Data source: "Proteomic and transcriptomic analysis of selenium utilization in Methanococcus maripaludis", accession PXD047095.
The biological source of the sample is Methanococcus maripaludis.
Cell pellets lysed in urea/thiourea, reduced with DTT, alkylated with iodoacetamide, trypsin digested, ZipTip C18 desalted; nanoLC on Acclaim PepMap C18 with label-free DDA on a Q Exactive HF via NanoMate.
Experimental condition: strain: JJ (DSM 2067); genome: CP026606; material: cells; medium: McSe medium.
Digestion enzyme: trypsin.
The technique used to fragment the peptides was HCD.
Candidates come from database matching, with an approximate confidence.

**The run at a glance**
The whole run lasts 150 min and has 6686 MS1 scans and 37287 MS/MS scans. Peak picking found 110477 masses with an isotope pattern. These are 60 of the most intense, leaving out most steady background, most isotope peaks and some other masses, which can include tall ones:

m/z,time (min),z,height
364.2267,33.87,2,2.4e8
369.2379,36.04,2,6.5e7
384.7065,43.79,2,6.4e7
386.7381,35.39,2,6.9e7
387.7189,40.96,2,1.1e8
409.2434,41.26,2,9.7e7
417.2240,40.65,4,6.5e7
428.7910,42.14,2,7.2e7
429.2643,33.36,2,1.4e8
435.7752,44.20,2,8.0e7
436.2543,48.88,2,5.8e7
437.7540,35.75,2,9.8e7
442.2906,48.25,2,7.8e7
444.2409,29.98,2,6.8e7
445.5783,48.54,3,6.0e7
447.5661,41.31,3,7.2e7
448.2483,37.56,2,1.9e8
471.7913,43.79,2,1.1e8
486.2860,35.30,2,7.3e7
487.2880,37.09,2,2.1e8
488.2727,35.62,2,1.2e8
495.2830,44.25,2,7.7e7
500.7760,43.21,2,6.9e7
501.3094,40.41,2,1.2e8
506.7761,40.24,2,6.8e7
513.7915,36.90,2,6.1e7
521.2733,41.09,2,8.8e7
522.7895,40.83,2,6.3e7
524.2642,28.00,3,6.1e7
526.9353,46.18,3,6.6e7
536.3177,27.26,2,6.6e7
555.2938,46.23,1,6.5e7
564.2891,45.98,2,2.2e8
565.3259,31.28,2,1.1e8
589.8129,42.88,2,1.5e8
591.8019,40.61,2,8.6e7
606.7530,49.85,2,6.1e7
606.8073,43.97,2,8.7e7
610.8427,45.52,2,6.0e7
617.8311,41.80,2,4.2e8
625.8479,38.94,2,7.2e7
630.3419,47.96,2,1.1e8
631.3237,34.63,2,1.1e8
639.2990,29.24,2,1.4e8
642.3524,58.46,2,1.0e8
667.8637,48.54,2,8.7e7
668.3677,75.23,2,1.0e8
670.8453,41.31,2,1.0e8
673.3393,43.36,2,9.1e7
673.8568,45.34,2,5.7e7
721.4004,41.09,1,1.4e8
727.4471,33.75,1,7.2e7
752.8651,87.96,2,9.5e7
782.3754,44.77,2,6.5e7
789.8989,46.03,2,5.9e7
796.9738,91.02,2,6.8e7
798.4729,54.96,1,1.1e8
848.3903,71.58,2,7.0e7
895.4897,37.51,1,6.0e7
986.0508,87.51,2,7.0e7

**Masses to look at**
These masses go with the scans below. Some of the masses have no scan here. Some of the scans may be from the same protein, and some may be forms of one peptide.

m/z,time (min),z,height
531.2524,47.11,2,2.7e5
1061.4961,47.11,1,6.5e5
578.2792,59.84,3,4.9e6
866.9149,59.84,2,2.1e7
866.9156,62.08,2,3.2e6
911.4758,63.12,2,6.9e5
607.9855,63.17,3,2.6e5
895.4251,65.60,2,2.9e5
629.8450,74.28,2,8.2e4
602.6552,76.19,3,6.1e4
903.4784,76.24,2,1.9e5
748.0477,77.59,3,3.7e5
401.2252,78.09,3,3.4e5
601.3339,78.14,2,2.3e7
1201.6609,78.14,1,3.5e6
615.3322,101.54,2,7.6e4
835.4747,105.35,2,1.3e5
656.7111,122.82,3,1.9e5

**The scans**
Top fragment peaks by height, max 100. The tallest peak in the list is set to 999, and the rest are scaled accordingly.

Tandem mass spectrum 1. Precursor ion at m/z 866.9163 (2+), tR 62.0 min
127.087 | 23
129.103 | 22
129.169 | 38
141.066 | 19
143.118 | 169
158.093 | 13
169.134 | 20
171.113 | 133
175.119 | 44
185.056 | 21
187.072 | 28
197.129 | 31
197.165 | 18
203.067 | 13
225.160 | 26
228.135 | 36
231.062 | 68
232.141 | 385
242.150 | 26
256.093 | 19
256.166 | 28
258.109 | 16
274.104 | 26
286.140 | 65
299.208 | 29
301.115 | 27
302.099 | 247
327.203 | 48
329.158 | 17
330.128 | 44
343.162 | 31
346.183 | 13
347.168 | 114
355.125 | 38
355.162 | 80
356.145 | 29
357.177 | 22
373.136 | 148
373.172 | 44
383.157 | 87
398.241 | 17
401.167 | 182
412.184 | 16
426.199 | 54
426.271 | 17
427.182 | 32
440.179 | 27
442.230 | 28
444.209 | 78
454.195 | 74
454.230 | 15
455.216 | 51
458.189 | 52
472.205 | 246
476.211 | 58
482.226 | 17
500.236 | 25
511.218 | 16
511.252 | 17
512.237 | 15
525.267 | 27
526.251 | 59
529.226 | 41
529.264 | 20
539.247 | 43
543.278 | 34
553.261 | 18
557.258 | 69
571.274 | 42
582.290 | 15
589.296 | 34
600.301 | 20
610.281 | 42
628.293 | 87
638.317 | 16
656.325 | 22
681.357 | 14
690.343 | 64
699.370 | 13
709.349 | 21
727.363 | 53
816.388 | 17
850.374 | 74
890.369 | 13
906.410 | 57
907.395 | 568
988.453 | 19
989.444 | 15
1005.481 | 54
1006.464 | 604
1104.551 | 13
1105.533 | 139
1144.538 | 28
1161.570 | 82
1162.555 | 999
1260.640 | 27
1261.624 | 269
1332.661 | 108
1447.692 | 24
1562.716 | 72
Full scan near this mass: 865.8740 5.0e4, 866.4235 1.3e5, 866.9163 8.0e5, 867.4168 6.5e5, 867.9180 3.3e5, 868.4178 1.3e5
Top candidate: AVDDAVGVVGC[+57.0215]TIEDGR [99%]
Source protein: Thermosome subunit (groL, A0A2L1CBG1)
Peak labels:
  143.118 a2+
  158.093 y1-NH3+
  171.113 b2+
  175.119 y1+
  187.072 int. DA
  203.067 int. DD-CO
  228.135 int. AVG
  231.062 int. DD
  232.141 y2+
  256.166 int. VGV
  286.140 b3+
  302.099 int. DDA
  327.203 int. AVGV
  329.158 y3-H2O+
  330.128 int. VDD
  343.162 int. DAVG
  347.168 y3+
  373.172 a4+
  383.157 b4-H2O+
  401.167 b4+
  444.209 a5+
  472.205 b5+
  476.211 y4+
  543.278 a6+
  571.274 b6+
  589.296 y5+
  600.301 a7+
  610.281 b7-H2O+
  628.293 b7+
  690.343 y6+
  699.370 a8+
  709.349 b8-H2O+
  727.363 b8+
  850.374 y7+
  890.369 y8-NH3+
  907.395 y8+
  988.453 y9-H2O+
  989.444 y9-NH3+
  1006.464 y9+
  1105.533 y10+
  1144.538 b12+
  1162.555 y11+
  1261.624 y12+
  1332.661 y13+
  1447.692 y14+
  1562.716 y15+

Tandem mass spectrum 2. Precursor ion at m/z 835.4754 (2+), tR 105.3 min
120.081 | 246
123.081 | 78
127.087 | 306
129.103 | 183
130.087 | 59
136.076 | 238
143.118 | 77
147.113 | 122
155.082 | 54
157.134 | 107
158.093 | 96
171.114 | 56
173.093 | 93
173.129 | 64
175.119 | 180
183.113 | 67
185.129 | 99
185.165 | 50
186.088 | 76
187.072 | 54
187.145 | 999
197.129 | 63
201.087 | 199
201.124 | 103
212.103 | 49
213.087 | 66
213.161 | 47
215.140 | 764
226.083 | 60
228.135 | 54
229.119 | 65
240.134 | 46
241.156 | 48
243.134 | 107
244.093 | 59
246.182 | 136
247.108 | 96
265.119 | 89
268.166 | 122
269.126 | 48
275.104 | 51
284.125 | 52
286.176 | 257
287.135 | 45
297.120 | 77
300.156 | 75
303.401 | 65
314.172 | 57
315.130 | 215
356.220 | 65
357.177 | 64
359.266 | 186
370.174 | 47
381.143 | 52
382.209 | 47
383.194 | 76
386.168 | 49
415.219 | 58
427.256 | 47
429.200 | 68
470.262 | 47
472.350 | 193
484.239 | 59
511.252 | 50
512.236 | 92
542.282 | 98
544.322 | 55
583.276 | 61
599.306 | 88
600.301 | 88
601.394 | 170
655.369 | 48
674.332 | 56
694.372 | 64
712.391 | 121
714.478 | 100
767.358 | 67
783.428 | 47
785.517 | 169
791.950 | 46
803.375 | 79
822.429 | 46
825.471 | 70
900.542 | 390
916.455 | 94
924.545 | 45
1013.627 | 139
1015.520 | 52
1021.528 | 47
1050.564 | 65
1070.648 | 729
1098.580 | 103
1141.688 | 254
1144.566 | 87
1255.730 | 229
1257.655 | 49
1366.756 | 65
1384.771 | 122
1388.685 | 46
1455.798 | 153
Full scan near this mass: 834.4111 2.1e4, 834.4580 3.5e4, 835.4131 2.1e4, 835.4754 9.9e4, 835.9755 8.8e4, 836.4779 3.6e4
Top candidate: TLAENAGLDAIEILVK [99%]
Source protein: Thermosome subunit (groL, A0A2L1CBG1)
Peak labels:
  129.103 y1-H2O+
  130.087 y1-NH3+
  143.118 int. GL-CO
  147.113 y1+
  157.134 int. LA-CO
  158.093 int. NA-CO
  171.114 int. GL
  173.093 int. AE-CO
  185.129 int. LA
  185.165 int. LV-CO
  186.088 int. NA
  187.072 int. DA
  187.145 a2+
  197.129 b2-H2O+
  201.087 int. AE
  201.124 int. LD-CO
  213.161 int. LV
  215.140 b2+
  226.083 int. EN-H2O
  229.119 int. LD
  243.134 int. IE
  244.093 int. EN
  246.182 y2+
  268.166 b3-H2O+
  286.176 b3+
  297.120 int. AEN-H2O
  300.156 int. LDA
  314.172 int. LAE
  315.130 int. AEN
  356.220 int. IEI
  357.177 int. AGLD
  359.266 y3+
  386.168 int. AENA
  415.219 b4+
  427.256 int. AIEI
  429.200 int. DAIE
  472.350 y4+
  511.252 b5-H2O+
  512.236 b5-NH3+
  583.276 b6-NH3+
  600.301 b6+
  601.394 y5+
  714.478 y6+
  785.517 y7+
  900.542 y8+
  1013.627 y9+
  1070.648 y10+
  1141.688 y11+
  1255.730 y12+
  1366.756 y13-H2O+
  1384.771 y13+
  1455.798 y14+

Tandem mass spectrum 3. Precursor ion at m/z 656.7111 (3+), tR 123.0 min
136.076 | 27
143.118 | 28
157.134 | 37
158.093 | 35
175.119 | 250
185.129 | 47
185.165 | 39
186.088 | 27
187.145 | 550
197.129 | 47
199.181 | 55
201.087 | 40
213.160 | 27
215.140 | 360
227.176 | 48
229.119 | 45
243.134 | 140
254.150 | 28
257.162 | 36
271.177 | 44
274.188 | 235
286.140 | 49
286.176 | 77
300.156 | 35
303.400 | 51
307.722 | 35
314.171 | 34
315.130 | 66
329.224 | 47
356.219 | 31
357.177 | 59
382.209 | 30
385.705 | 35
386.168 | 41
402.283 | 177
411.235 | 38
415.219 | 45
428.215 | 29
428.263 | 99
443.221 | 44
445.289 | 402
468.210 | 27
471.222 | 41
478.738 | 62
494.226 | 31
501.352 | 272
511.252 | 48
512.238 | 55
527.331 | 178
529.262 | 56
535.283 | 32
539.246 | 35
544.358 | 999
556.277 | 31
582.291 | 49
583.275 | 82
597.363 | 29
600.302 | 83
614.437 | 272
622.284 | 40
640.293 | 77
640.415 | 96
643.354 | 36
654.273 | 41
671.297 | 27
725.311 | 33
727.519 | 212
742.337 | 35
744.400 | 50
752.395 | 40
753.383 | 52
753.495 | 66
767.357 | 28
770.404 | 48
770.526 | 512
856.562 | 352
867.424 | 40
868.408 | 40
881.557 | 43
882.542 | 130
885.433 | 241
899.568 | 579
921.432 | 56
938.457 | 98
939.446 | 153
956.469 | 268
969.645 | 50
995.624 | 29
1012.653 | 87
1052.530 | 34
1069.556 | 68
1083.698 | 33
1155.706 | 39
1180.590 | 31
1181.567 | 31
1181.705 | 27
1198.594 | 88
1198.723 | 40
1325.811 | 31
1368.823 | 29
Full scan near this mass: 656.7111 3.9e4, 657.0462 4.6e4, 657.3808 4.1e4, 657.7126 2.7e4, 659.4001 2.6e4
Compared with scan 2, the neutral mass is about 298.18 Da heavier. Shared peaks include that scan's b2+, b3+, b4+ and b6+. Moved by the same mass: that scan's y1+ to 445.289 (y3+ here), y2+ to 544.358 (y4+ here), y4+ to 770.526 (y6+ here), y5+ to 899.568 (y7+ here), y6+ to 1012.653 (y8+ here).
Top candidate: TLAENAGLDAIEILVK[+43.0058]VR [90%]
Source protein: Thermosome subunit (groL, A0A2L1CBG1)
Peak labels:
  157.134 int. LA-CO
  158.093 y1-NH3+
  175.119 y1+
  185.129 int. LA
  185.165 int. LV-CO
  186.088 int. NA
  187.145 a2+
  197.129 b2-H2O+
  199.181 int. IL-CO
  201.087 int. AE
  213.160 int. LV
  215.140 b2+
  227.176 int. IL
  229.119 int. LD
  243.134 int. IE
  257.162 y2-NH3+
  271.177 int. VK[+43.0058]
  274.188 y2+
  286.140 int. GLD
  286.176 b3+
  300.156 int. LDA
  314.171 int. LAE
  315.130 int. AEN
  329.224 y5++
  356.219 int. IEI
  357.177 int. AGLD
  386.168 int. AENA
  415.219 b4+
  428.215 int. LAEN
  428.263 y3-NH3+
  445.289 y3+
  511.252 b5-H2O+
  512.238 b5-NH3+
  527.331 y4-NH3+
  529.262 b5+
  544.358 y4+
  582.291 b6-H2O+
  583.275 b6-NH3+
  600.302 b6+
  640.293 b7-NH3+
  640.415 y5-NH3+
  752.395 b8-H2O+
  753.383 b8-NH3+
  753.495 y6-NH3+
  770.404 b8+
  770.526 y6+
  867.424 b9-H2O+
  868.408 b9-NH3+
  881.557 y7-H2O+
  882.542 y7-NH3+
  885.433 b9+
  899.568 y7+
  938.457 b10-H2O+
  939.446 b10-NH3+
  956.469 b10+
  995.624 y8-NH3+
  1012.653 y8+
  1052.530 b11-NH3+
  1069.556 b11+
  1083.698 y9+
  1180.590 b12-H2O+
  1181.567 b12-NH3+
  1198.594 b12+
  1198.723 y10+
  1368.823 y12+

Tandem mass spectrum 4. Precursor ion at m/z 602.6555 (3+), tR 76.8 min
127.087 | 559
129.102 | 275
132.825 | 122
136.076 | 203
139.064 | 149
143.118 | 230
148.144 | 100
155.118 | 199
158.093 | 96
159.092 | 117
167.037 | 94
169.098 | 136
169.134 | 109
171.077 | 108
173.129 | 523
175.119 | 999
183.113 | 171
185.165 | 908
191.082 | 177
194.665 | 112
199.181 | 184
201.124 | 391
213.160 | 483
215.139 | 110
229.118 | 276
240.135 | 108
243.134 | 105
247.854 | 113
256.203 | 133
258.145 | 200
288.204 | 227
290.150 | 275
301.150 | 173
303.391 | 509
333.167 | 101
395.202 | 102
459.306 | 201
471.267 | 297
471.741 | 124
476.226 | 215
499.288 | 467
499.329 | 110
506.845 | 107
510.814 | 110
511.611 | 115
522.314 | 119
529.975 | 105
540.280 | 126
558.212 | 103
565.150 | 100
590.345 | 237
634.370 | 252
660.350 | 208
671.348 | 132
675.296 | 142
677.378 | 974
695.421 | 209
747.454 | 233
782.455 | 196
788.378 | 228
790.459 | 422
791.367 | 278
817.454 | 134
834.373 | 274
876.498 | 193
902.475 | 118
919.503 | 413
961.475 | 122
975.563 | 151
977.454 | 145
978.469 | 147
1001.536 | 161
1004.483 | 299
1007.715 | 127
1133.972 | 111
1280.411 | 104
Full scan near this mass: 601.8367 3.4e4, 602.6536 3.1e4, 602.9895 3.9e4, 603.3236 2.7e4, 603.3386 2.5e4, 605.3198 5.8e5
Top candidate: IVSGGGSTEVELSMK[+43.0058]LR [90%]
Source protein: Thermosome subunit (groL, A0A2L1CBG1)
Peak labels:
  158.093 y1-NH3+
  175.119 y1+
  185.165 a2+
  213.160 b2+
  288.204 y2+
  301.150 int. VSGG
  459.306 y3+
  540.280 b7-H2O+
  590.345 y4+
  660.350 y5-NH3+
  677.378 y5+
  788.378 b9+
  790.459 y6+
  902.475 y7-NH3+
  919.503 y7+
  1001.536 y8-NH3+

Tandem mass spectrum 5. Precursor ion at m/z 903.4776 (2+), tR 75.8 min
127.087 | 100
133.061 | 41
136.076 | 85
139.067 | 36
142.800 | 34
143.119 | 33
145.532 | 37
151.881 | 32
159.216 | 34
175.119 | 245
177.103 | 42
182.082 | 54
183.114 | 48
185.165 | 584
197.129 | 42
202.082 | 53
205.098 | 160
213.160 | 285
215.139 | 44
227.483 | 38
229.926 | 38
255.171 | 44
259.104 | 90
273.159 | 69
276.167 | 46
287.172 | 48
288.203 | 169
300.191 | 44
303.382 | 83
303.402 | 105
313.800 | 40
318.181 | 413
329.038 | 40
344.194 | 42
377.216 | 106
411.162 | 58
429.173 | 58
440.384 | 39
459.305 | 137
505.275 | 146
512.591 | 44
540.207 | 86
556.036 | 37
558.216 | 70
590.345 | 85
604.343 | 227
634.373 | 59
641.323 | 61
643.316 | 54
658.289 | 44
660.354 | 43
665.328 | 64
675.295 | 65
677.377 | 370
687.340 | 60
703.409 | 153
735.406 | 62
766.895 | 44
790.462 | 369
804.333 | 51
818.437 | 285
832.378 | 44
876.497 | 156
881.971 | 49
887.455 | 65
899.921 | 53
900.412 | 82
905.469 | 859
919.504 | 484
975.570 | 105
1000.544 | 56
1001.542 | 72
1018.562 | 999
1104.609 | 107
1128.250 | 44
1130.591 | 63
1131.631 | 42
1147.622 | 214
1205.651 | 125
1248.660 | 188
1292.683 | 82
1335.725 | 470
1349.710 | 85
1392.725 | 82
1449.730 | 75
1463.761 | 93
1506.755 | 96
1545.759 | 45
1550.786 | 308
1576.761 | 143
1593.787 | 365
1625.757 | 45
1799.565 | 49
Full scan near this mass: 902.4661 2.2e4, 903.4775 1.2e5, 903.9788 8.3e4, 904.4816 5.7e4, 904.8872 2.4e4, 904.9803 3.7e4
The same neutral mass as scan 4, in a different charge state. Shared peaks include scan 4's b2+, y1+, y2+, y3+, y4+, y5+, y6+ and y7+.
Top candidate: IVSGGGSTEVELSMK[+43.0058]LR [90%]
Source protein: Thermosome subunit (groL, A0A2L1CBG1)
Peak labels:
  175.119 y1+
  185.165 a2+
  202.082 int. SGG
  213.160 b2+
  259.104 int. SGGG
  288.203 y2+
  300.191 b3+
  459.305 y3+
  590.345 y4+
  641.323 b8-H2O+
  660.354 y5-NH3+
  677.377 y5+
  790.462 y6+
  887.455 b10+
  919.504 y7+
  1001.542 y8-NH3+
  1018.562 y8+
  1130.591 y9-NH3+
  1147.622 y9+
  1248.660 y10+
  1392.725 y12+
  1449.730 y13+
  1506.755 y14+
  1576.761 y15-NH3+
  1593.787 y15+

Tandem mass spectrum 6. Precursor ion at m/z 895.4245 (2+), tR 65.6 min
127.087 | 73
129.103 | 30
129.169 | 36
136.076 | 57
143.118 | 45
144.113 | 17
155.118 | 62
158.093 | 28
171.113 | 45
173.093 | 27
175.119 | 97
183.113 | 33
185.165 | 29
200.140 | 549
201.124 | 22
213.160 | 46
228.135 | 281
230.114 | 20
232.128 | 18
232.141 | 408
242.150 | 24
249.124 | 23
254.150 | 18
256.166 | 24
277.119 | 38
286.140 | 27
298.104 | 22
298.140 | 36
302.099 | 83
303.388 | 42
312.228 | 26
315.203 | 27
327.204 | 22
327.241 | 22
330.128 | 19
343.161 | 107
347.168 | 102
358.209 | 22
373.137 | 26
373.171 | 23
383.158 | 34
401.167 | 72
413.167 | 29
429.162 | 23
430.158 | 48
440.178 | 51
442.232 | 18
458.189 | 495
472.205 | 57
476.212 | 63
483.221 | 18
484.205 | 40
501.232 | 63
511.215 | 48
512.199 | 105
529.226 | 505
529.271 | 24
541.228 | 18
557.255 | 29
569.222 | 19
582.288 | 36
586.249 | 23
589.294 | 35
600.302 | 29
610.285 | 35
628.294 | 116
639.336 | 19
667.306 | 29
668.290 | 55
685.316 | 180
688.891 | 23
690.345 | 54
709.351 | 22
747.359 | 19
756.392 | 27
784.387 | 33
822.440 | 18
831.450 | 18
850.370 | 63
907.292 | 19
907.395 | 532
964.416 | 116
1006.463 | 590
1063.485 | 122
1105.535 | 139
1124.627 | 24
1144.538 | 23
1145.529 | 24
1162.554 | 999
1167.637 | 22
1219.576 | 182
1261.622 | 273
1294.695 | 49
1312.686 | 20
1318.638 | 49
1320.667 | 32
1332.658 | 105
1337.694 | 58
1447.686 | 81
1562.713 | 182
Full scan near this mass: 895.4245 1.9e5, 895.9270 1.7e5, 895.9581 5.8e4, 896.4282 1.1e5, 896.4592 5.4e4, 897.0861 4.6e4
Relative to scan 1, this peptide measures about 57.02 Da heavier. The peaks in common include that scan's y8+, y9+, y10+, y11+, y12+, y13+, y14+ and y15+. Shifted by that mass: that scan's b2+ to 228.135, b3+ to 343.161, b4+ to 458.189, b5+ to 529.226, b6+ to 628.294.
Top candidate: [+57.0215]-AVDDAVGVVGC[+57.0215]TIEDGR [50%]
Source protein: Thermosome subunit (groL, A0A2L1CBG1), if the peptide is right
Peak labels:
  143.118 int. AV-CO
  158.093 y1-NH3+
  171.113 int. AV
  175.119 y1+
  200.140 a2+
  228.135 b2+
  232.141 y2+
  256.166 int. VGV
  286.140 int. DAV
  302.099 int. DDA
  327.204 int. AVGV
  330.128 int. VDD
  343.161 b3+
  347.168 y3+
  401.167 int. VDDA
  440.178 b4-H2O+
  458.189 b4+
  476.212 y4+
  501.232 a5+
  511.215 b5-H2O+
  529.226 b5+
  589.294 y5+
  600.302 a6+
  610.285 b6-H2O+
  628.294 b6+
  667.306 b7-H2O+
  685.316 b7+
  690.345 y6+
  756.392 a8+
  784.387 b8+
  850.370 y7+
  907.395 y8+
  1006.463 y9+
  1105.535 y10+
  1144.538 y11-H2O+
  1145.529 y11-NH3+
  1162.554 y11+
  1261.622 y12+
  1332.658 y13+
  1447.686 y14+
  1562.713 y15+

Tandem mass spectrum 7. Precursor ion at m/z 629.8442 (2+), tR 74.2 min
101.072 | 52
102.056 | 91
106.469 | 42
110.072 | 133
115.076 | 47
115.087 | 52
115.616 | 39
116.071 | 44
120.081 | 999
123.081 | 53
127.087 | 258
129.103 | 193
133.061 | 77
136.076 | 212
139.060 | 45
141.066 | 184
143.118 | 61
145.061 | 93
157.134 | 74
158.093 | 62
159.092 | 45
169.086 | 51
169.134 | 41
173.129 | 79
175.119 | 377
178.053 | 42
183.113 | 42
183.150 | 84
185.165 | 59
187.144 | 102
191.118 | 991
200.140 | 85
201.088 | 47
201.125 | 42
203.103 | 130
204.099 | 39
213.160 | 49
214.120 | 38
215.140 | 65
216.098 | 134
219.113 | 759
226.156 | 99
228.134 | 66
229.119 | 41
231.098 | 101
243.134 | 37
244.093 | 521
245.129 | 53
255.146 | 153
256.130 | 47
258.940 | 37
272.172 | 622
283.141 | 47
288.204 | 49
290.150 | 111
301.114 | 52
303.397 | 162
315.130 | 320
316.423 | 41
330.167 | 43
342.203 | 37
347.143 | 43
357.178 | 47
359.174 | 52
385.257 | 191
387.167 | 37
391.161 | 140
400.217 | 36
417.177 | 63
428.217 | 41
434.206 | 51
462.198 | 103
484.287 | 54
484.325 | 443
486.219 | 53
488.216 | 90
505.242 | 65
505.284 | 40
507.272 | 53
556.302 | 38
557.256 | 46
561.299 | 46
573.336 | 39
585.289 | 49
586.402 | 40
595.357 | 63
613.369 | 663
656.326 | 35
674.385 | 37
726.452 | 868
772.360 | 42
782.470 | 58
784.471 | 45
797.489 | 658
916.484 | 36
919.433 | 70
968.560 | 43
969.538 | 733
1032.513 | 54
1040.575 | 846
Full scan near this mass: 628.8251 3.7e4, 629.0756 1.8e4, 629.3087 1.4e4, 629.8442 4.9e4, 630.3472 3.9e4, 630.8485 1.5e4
Top candidate: AFAD[+57.0215]ALEVIPR [90%]
Source protein: Thermosome subunit (groL, A0A2L1CBG1)
Peak labels:
  102.056 immonium E
  120.081 immonium F
  158.093 y1-NH3+
  175.119 y1+
  185.165 int. VI-CO
  191.118 a2+
  201.125 int. EV-CO
  213.160 int. VI
  215.140 int. LE-CO
  216.098 int. AD[+57.0215]-CO
  219.113 b2+
  229.119 int. EV
  243.134 int. LE
  244.093 int. AD[+57.0215]
  255.146 y2-NH3+
  272.172 y2+
  290.150 b3+
  315.130 int. AD[+57.0215]A
  342.203 int. LEV
  357.178 int. D[+57.0215]AL
  385.257 y3+
  391.161 int. FAD[+57.0215]
  428.217 int. AD[+57.0215]AL
  434.206 a4+
  462.198 b4+
  484.325 y4+
  486.219 int. D[+57.0215]ALE
  595.357 y5-H2O+
  613.369 y5+
  726.452 y6+
  797.489 y7+
  969.538 y8+
  1040.575 y9+

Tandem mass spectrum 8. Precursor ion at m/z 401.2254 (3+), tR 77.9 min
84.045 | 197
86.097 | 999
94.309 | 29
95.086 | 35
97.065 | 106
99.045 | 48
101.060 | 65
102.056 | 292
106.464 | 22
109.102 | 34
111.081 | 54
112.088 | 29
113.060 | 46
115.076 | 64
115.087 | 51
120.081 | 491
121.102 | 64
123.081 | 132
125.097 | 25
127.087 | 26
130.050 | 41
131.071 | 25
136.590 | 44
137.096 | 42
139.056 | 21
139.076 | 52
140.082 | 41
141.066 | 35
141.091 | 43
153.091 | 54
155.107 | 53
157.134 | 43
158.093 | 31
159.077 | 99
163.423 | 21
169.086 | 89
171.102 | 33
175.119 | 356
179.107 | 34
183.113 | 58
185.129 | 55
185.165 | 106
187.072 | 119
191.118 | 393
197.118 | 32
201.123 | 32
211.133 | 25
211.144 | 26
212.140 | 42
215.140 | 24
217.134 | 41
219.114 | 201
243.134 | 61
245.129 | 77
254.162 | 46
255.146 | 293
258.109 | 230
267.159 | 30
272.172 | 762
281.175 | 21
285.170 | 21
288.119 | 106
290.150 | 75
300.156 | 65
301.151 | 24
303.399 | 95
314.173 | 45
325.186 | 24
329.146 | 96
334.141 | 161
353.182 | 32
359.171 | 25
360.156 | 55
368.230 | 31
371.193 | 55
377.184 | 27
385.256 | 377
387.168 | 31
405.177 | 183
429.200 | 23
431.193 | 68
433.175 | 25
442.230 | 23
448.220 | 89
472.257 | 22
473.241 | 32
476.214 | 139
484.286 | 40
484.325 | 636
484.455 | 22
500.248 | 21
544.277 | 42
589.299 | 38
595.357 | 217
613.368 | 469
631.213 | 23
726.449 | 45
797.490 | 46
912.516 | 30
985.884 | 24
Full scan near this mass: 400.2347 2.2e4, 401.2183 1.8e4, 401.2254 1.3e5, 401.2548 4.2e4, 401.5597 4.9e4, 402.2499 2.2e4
Compared with scan 7, the neutral mass is about 57.02 Da lighter. The peaks in common include scan 7's b3+, y1+, y2+, y3+, y4+, y5+, y6+ and y7+. Shifted by that mass: scan 7's b4+ to 405.177, y8+ to 912.516.
Top candidate: AFADALEVIPR [99%]
Source protein: Thermosome subunit (groL, A0A2L1CBG1)
Peak labels:
  84.045 immonium E-H2O
  86.097 immonium L/I
  102.056 immonium E
  112.088 immonium R-NH3
  120.081 immonium F
  136.590 y2++
  157.134 int. AL-CO
  158.093 y1-NH3+
  159.077 int. AD-CO
  175.119 y1+
  185.129 int. AL
  187.072 int. AD
  191.118 a2+
  211.144 int. IP
  215.140 int. LE-CO
  219.114 b2+
  243.134 int. LE
  254.162 y2-H2O+
  255.146 y2-NH3+
  258.109 int. ADA
  272.172 y2+
  290.150 b3+
  300.156 int. DAL
  314.173 int. ALE
  334.141 int. FAD
  368.230 y3-NH3+
  371.193 int. ADAL
  377.184 a4+
  385.256 y3+
  387.168 b4-H2O+
  405.177 b4+
  429.200 int. DALE
  448.220 a5+
  476.214 b5+
  484.325 y4+
  589.299 b6+
  595.357 y5-H2O+
  613.368 y5+
  726.449 y6+
  797.490 y7+
  912.516 y8+

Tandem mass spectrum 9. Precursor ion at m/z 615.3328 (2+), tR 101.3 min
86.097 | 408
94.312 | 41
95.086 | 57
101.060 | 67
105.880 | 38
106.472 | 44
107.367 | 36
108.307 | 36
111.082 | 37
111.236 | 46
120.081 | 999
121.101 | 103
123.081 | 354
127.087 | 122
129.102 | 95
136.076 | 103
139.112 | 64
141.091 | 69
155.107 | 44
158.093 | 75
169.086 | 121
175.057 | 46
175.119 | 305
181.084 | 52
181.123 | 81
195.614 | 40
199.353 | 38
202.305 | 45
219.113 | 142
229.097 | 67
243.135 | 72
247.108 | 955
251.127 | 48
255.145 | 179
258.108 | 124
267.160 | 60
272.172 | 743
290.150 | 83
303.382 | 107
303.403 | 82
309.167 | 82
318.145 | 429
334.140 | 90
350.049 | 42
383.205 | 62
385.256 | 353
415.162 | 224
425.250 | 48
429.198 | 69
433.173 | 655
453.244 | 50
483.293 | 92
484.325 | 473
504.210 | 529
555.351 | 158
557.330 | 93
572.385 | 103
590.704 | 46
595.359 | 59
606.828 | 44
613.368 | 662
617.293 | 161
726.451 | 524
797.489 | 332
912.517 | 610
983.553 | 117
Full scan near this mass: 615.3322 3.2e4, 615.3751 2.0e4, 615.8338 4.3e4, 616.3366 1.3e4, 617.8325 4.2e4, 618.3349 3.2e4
Compared with scan 8, the neutral mass is about 28.00 Da heavier. Shared peaks include scan 8's y1+, y2+, y3+, y4+, y5+, y6+, y7+ and y8+. Shifted by that mass: scan 8's b2+ to 247.108, b3+ to 318.145, b4+ to 433.173, b5+ to 504.210, b6+ to 617.293.
Top candidate: [+27.9949]-AFADALEVIPR [90%]
Source protein: Thermosome subunit (groL, A0A2L1CBG1)
Peak labels:
  86.097 immonium L/I
  120.081 immonium F
  158.093 y1-NH3+
  175.119 y1+
  219.113 a2+
  229.097 b2-H2O+
  243.135 int. LE
  247.108 b2+
  255.145 y2-NH3+
  258.108 int. ADA
  272.172 y2+
  290.150 a3+
  318.145 b3+
  334.140 int. FAD
  385.256 y3+
  415.162 b4-H2O+
  429.198 int. DALE
  433.173 b4+
  484.325 y4+
  504.210 b5+
  595.359 y5-H2O+
  613.368 y5+
  617.293 b6+
  726.451 y6+
  797.489 y7+
  912.517 y8+
  983.553 y9+

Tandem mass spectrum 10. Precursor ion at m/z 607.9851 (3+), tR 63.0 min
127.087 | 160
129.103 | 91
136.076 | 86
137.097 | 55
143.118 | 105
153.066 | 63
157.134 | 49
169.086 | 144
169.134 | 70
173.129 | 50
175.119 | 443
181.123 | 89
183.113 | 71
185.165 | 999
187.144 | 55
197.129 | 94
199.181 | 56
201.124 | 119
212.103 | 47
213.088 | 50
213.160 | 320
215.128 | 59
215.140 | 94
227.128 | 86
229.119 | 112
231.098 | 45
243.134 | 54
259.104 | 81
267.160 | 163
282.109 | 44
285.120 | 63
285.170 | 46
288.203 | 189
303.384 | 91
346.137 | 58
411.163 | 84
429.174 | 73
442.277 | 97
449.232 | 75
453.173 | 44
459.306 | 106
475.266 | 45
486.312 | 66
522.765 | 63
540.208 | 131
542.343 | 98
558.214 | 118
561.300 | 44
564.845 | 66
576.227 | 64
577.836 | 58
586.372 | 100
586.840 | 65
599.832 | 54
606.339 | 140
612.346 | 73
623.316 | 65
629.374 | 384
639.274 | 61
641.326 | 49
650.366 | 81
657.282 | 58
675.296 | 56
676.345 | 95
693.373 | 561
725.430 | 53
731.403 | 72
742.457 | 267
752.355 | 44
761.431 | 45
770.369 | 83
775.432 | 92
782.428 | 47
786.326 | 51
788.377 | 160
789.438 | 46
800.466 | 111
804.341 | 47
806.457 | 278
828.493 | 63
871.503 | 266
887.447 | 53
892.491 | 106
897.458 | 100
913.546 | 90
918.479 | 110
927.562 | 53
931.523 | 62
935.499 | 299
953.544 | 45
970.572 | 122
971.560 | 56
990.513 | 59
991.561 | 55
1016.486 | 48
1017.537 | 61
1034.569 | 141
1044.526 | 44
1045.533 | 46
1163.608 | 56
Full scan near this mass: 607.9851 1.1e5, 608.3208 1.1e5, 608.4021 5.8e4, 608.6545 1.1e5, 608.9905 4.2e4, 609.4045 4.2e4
Against scan 4, the neutral mass is about 15.99 Da heavier. The peaks in common include that scan's b2+, b9+, y1+, y2+ and y3+. Moved by the same mass: scan 4's y4+ to 606.339, y5+ to 693.373, y6+ to 806.457, y7+ to 935.499.
Top candidate: IVSGGGSTEVELSM[+15.9949]K[+43.0058]LR [90%]
Source protein: Thermosome subunit (groL, A0A2L1CBG1)
Peak labels:
  173.129 int. LS-CO
  175.119 y1+
  183.113 int. LS-H2O
  185.165 a2+
  201.124 int. LS
  213.088 int. TE-H2O
  213.160 b2+
  215.140 int. EL-CO
  229.119 int. EV
  231.098 int. TE
  243.134 int. EL
  259.104 int. SGGG
  288.203 y2+
  442.277 y3-NH3+
  459.306 y3+
  542.343 y4-CH4SO+
  606.339 y4+
  629.374 y5-CH4SO+
  641.326 b8-H2O+
  676.345 y11++
  693.373 y5+
  742.457 y6-CH4SO+
  770.369 b9-H2O+
  788.377 b9+
  806.457 y6+
  871.503 y7-CH4SO+
  887.447 b10+
  918.479 y7-NH3+
  935.499 y7+
  970.572 y8-CH4SO+
  1016.486 b11+
  1017.537 y8-NH3+
  1034.569 y8+
  1163.608 y9+

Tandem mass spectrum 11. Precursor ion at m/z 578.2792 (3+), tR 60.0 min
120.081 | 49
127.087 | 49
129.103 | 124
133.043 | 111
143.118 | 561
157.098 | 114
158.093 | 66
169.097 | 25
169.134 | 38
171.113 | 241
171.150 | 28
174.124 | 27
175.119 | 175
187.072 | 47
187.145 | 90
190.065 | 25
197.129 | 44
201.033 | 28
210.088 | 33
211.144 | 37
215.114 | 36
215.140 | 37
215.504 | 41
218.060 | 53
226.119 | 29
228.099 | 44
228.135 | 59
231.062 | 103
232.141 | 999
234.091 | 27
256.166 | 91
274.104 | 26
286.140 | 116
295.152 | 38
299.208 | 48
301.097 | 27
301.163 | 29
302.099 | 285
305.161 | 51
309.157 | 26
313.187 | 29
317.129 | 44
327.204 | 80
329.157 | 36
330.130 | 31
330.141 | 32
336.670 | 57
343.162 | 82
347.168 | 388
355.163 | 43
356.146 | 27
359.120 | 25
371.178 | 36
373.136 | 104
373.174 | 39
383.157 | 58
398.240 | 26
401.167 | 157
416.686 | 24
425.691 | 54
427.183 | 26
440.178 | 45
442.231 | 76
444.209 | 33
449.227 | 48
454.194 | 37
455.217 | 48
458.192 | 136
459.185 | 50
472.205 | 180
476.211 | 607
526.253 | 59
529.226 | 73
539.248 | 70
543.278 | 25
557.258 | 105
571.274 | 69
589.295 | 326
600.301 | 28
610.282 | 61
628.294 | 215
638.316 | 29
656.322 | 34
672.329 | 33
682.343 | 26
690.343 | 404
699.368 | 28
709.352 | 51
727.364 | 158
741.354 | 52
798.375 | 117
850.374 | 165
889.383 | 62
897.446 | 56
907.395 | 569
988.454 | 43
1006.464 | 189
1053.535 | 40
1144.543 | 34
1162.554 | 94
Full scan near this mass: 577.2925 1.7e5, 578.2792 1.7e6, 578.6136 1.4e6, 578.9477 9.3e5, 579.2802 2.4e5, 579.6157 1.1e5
The same neutral mass as scan 1, at another charge, but 2 min earlier. Shared peaks include scan 1's y3+, y4+, y5+, y6+, y7+, y8+, y9+ and y11+.
Top candidate: AVDDAVGVVGC[+57.0215]TIEDGR [99%]
Source protein: Thermosome subunit (groL, A0A2L1CBG1)
Peak labels:
  129.103 int. VG-CO
  133.043 immonium C(cam)
  143.118 a2+
  157.098 int. VG
  158.093 y1-NH3+
  171.113 b2+
  175.119 y1+
  187.072 int. DA
  187.145 int. TI-CO
  190.065 int. GC[+57.0215]-CO
  197.129 int. TI-H2O
  215.114 y2-NH3+
  215.140 int. TI
  218.060 int. GC[+57.0215]
  228.135 int. AVG
  231.062 int. DD
  232.141 y2+
  256.166 int. VGV
  286.140 b3+
  295.152 y5++
  302.099 int. DDA
  313.187 int. GVVG
  317.129 int. VGC[+57.0215]
  327.204 int. AVGV
  329.157 y3-H2O+
  330.130 int. VDD
  330.141 y3-NH3+
  336.670 y6-H2O++
  343.162 int. DAVG
  347.168 y3+
  373.174 a4+
  383.157 b4-H2O+
  401.167 b4+
  416.686 y7-H2O++
  425.691 y7++
  444.209 a5+
  459.185 y4-NH3+
  472.205 b5+
  476.211 y4+
  543.278 a6+
  571.274 b6+
  589.295 y5+
  600.301 a7+
  610.282 b7-H2O+
  628.294 b7+
  672.329 y6-H2O+
  690.343 y6+
  699.368 a8+
  709.352 b8-H2O+
  727.364 b8+
  850.374 y7+
  889.383 y8-H2O+
  907.395 y8+
  988.454 y9-H2O+
  1006.464 y9+
  1144.543 b12+
  1162.554 y11+

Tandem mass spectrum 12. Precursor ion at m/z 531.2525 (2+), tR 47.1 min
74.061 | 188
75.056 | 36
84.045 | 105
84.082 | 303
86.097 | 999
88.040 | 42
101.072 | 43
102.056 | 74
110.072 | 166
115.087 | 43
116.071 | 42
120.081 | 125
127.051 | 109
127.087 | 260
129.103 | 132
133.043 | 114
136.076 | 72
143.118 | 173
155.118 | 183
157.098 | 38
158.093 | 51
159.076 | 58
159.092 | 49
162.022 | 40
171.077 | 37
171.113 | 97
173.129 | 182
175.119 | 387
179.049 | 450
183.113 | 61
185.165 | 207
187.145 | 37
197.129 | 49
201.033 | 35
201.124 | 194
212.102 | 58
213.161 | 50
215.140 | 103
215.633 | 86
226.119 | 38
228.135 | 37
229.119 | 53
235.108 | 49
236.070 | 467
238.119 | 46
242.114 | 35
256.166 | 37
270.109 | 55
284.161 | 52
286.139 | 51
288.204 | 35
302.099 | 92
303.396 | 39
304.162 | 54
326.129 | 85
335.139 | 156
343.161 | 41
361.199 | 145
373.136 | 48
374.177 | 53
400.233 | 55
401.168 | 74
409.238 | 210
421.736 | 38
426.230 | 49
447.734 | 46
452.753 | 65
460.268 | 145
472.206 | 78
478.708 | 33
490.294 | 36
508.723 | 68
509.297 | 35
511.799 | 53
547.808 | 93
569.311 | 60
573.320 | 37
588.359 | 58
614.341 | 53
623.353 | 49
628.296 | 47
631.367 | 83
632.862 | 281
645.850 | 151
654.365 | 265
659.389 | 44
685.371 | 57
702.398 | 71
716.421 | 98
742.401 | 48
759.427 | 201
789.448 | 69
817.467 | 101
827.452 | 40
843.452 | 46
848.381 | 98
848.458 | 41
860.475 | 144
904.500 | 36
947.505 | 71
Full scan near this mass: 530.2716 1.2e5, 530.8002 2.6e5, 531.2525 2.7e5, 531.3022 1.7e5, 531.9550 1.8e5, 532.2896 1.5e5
Against scan 11, this peptide measures about 671.33 Da lighter. The peaks in common include scan 11's b2+, b3+, b4+, b5+ and b7+. Moved by the same mass: that scan's y7+ to 179.049 (y1+ here), y8+ to 236.070 (y2+ here), y9+ to 335.139 (y3+ here).
Top candidate: AVDDAVGVVGC[+57.0215] [99%]
Source protein: Thermosome subunit (groL, A0A2L1CBG1)
Peak labels:
  88.040 immonium D
  133.043 immonium C(cam)
  143.118 a2+
  171.113 b2+
  179.049 y1+
  236.070 y2+
  286.139 b3+
  335.139 y3+
  401.168 b4+
  472.206 b5+
  628.296 b7+

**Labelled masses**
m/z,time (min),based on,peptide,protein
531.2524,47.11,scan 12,AVDDAVGVVGC[+57.0215],groL
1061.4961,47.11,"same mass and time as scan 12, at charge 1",AVDDAVGVVGC[+57.0215],groL
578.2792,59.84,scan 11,AVDDAVGVVGC[+57.0215]TIEDGR,groL
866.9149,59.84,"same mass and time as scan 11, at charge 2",AVDDAVGVVGC[+57.0215]TIEDGR,groL
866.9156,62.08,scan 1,AVDDAVGVVGC[+57.0215]TIEDGR,groL
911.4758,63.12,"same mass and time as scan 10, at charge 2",IVSGGGSTEVELSM[+15.9949]K[+43.0058]LR,groL
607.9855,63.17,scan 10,IVSGGGSTEVELSM[+15.9949]K[+43.0058]LR,groL
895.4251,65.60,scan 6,[+57.0215]-AVDDAVGVVGC[+57.0215]TIEDGR (uncertain),"groL, if the peptide is right"
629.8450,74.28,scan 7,AFAD[+57.0215]ALEVIPR,groL
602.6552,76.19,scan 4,IVSGGGSTEVELSMK[+43.0058]LR,groL
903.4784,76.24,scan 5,IVSGGGSTEVELSMK[+43.0058]LR,groL
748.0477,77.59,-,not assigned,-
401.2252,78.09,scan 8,AFADALEVIPR,groL
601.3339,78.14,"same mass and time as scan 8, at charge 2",AFADALEVIPR,groL
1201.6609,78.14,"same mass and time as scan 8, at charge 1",AFADALEVIPR,groL
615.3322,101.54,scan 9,[+27.9949]-AFADALEVIPR,groL
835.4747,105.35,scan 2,TLAENAGLDAIEILVK,groL
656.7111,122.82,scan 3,TLAENAGLDAIEILVK[+43.0058]VR,groL

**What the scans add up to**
- Scans 1, 2, 3, 4, 5, 7, 8, 9, 10, 11 and 12: 6 peptides of Thermosome subunit (groL, A0A2L1CBG1). These scans cover residues 383-416 and 432-460 of its 543 residues. Scan 6 may belong here too.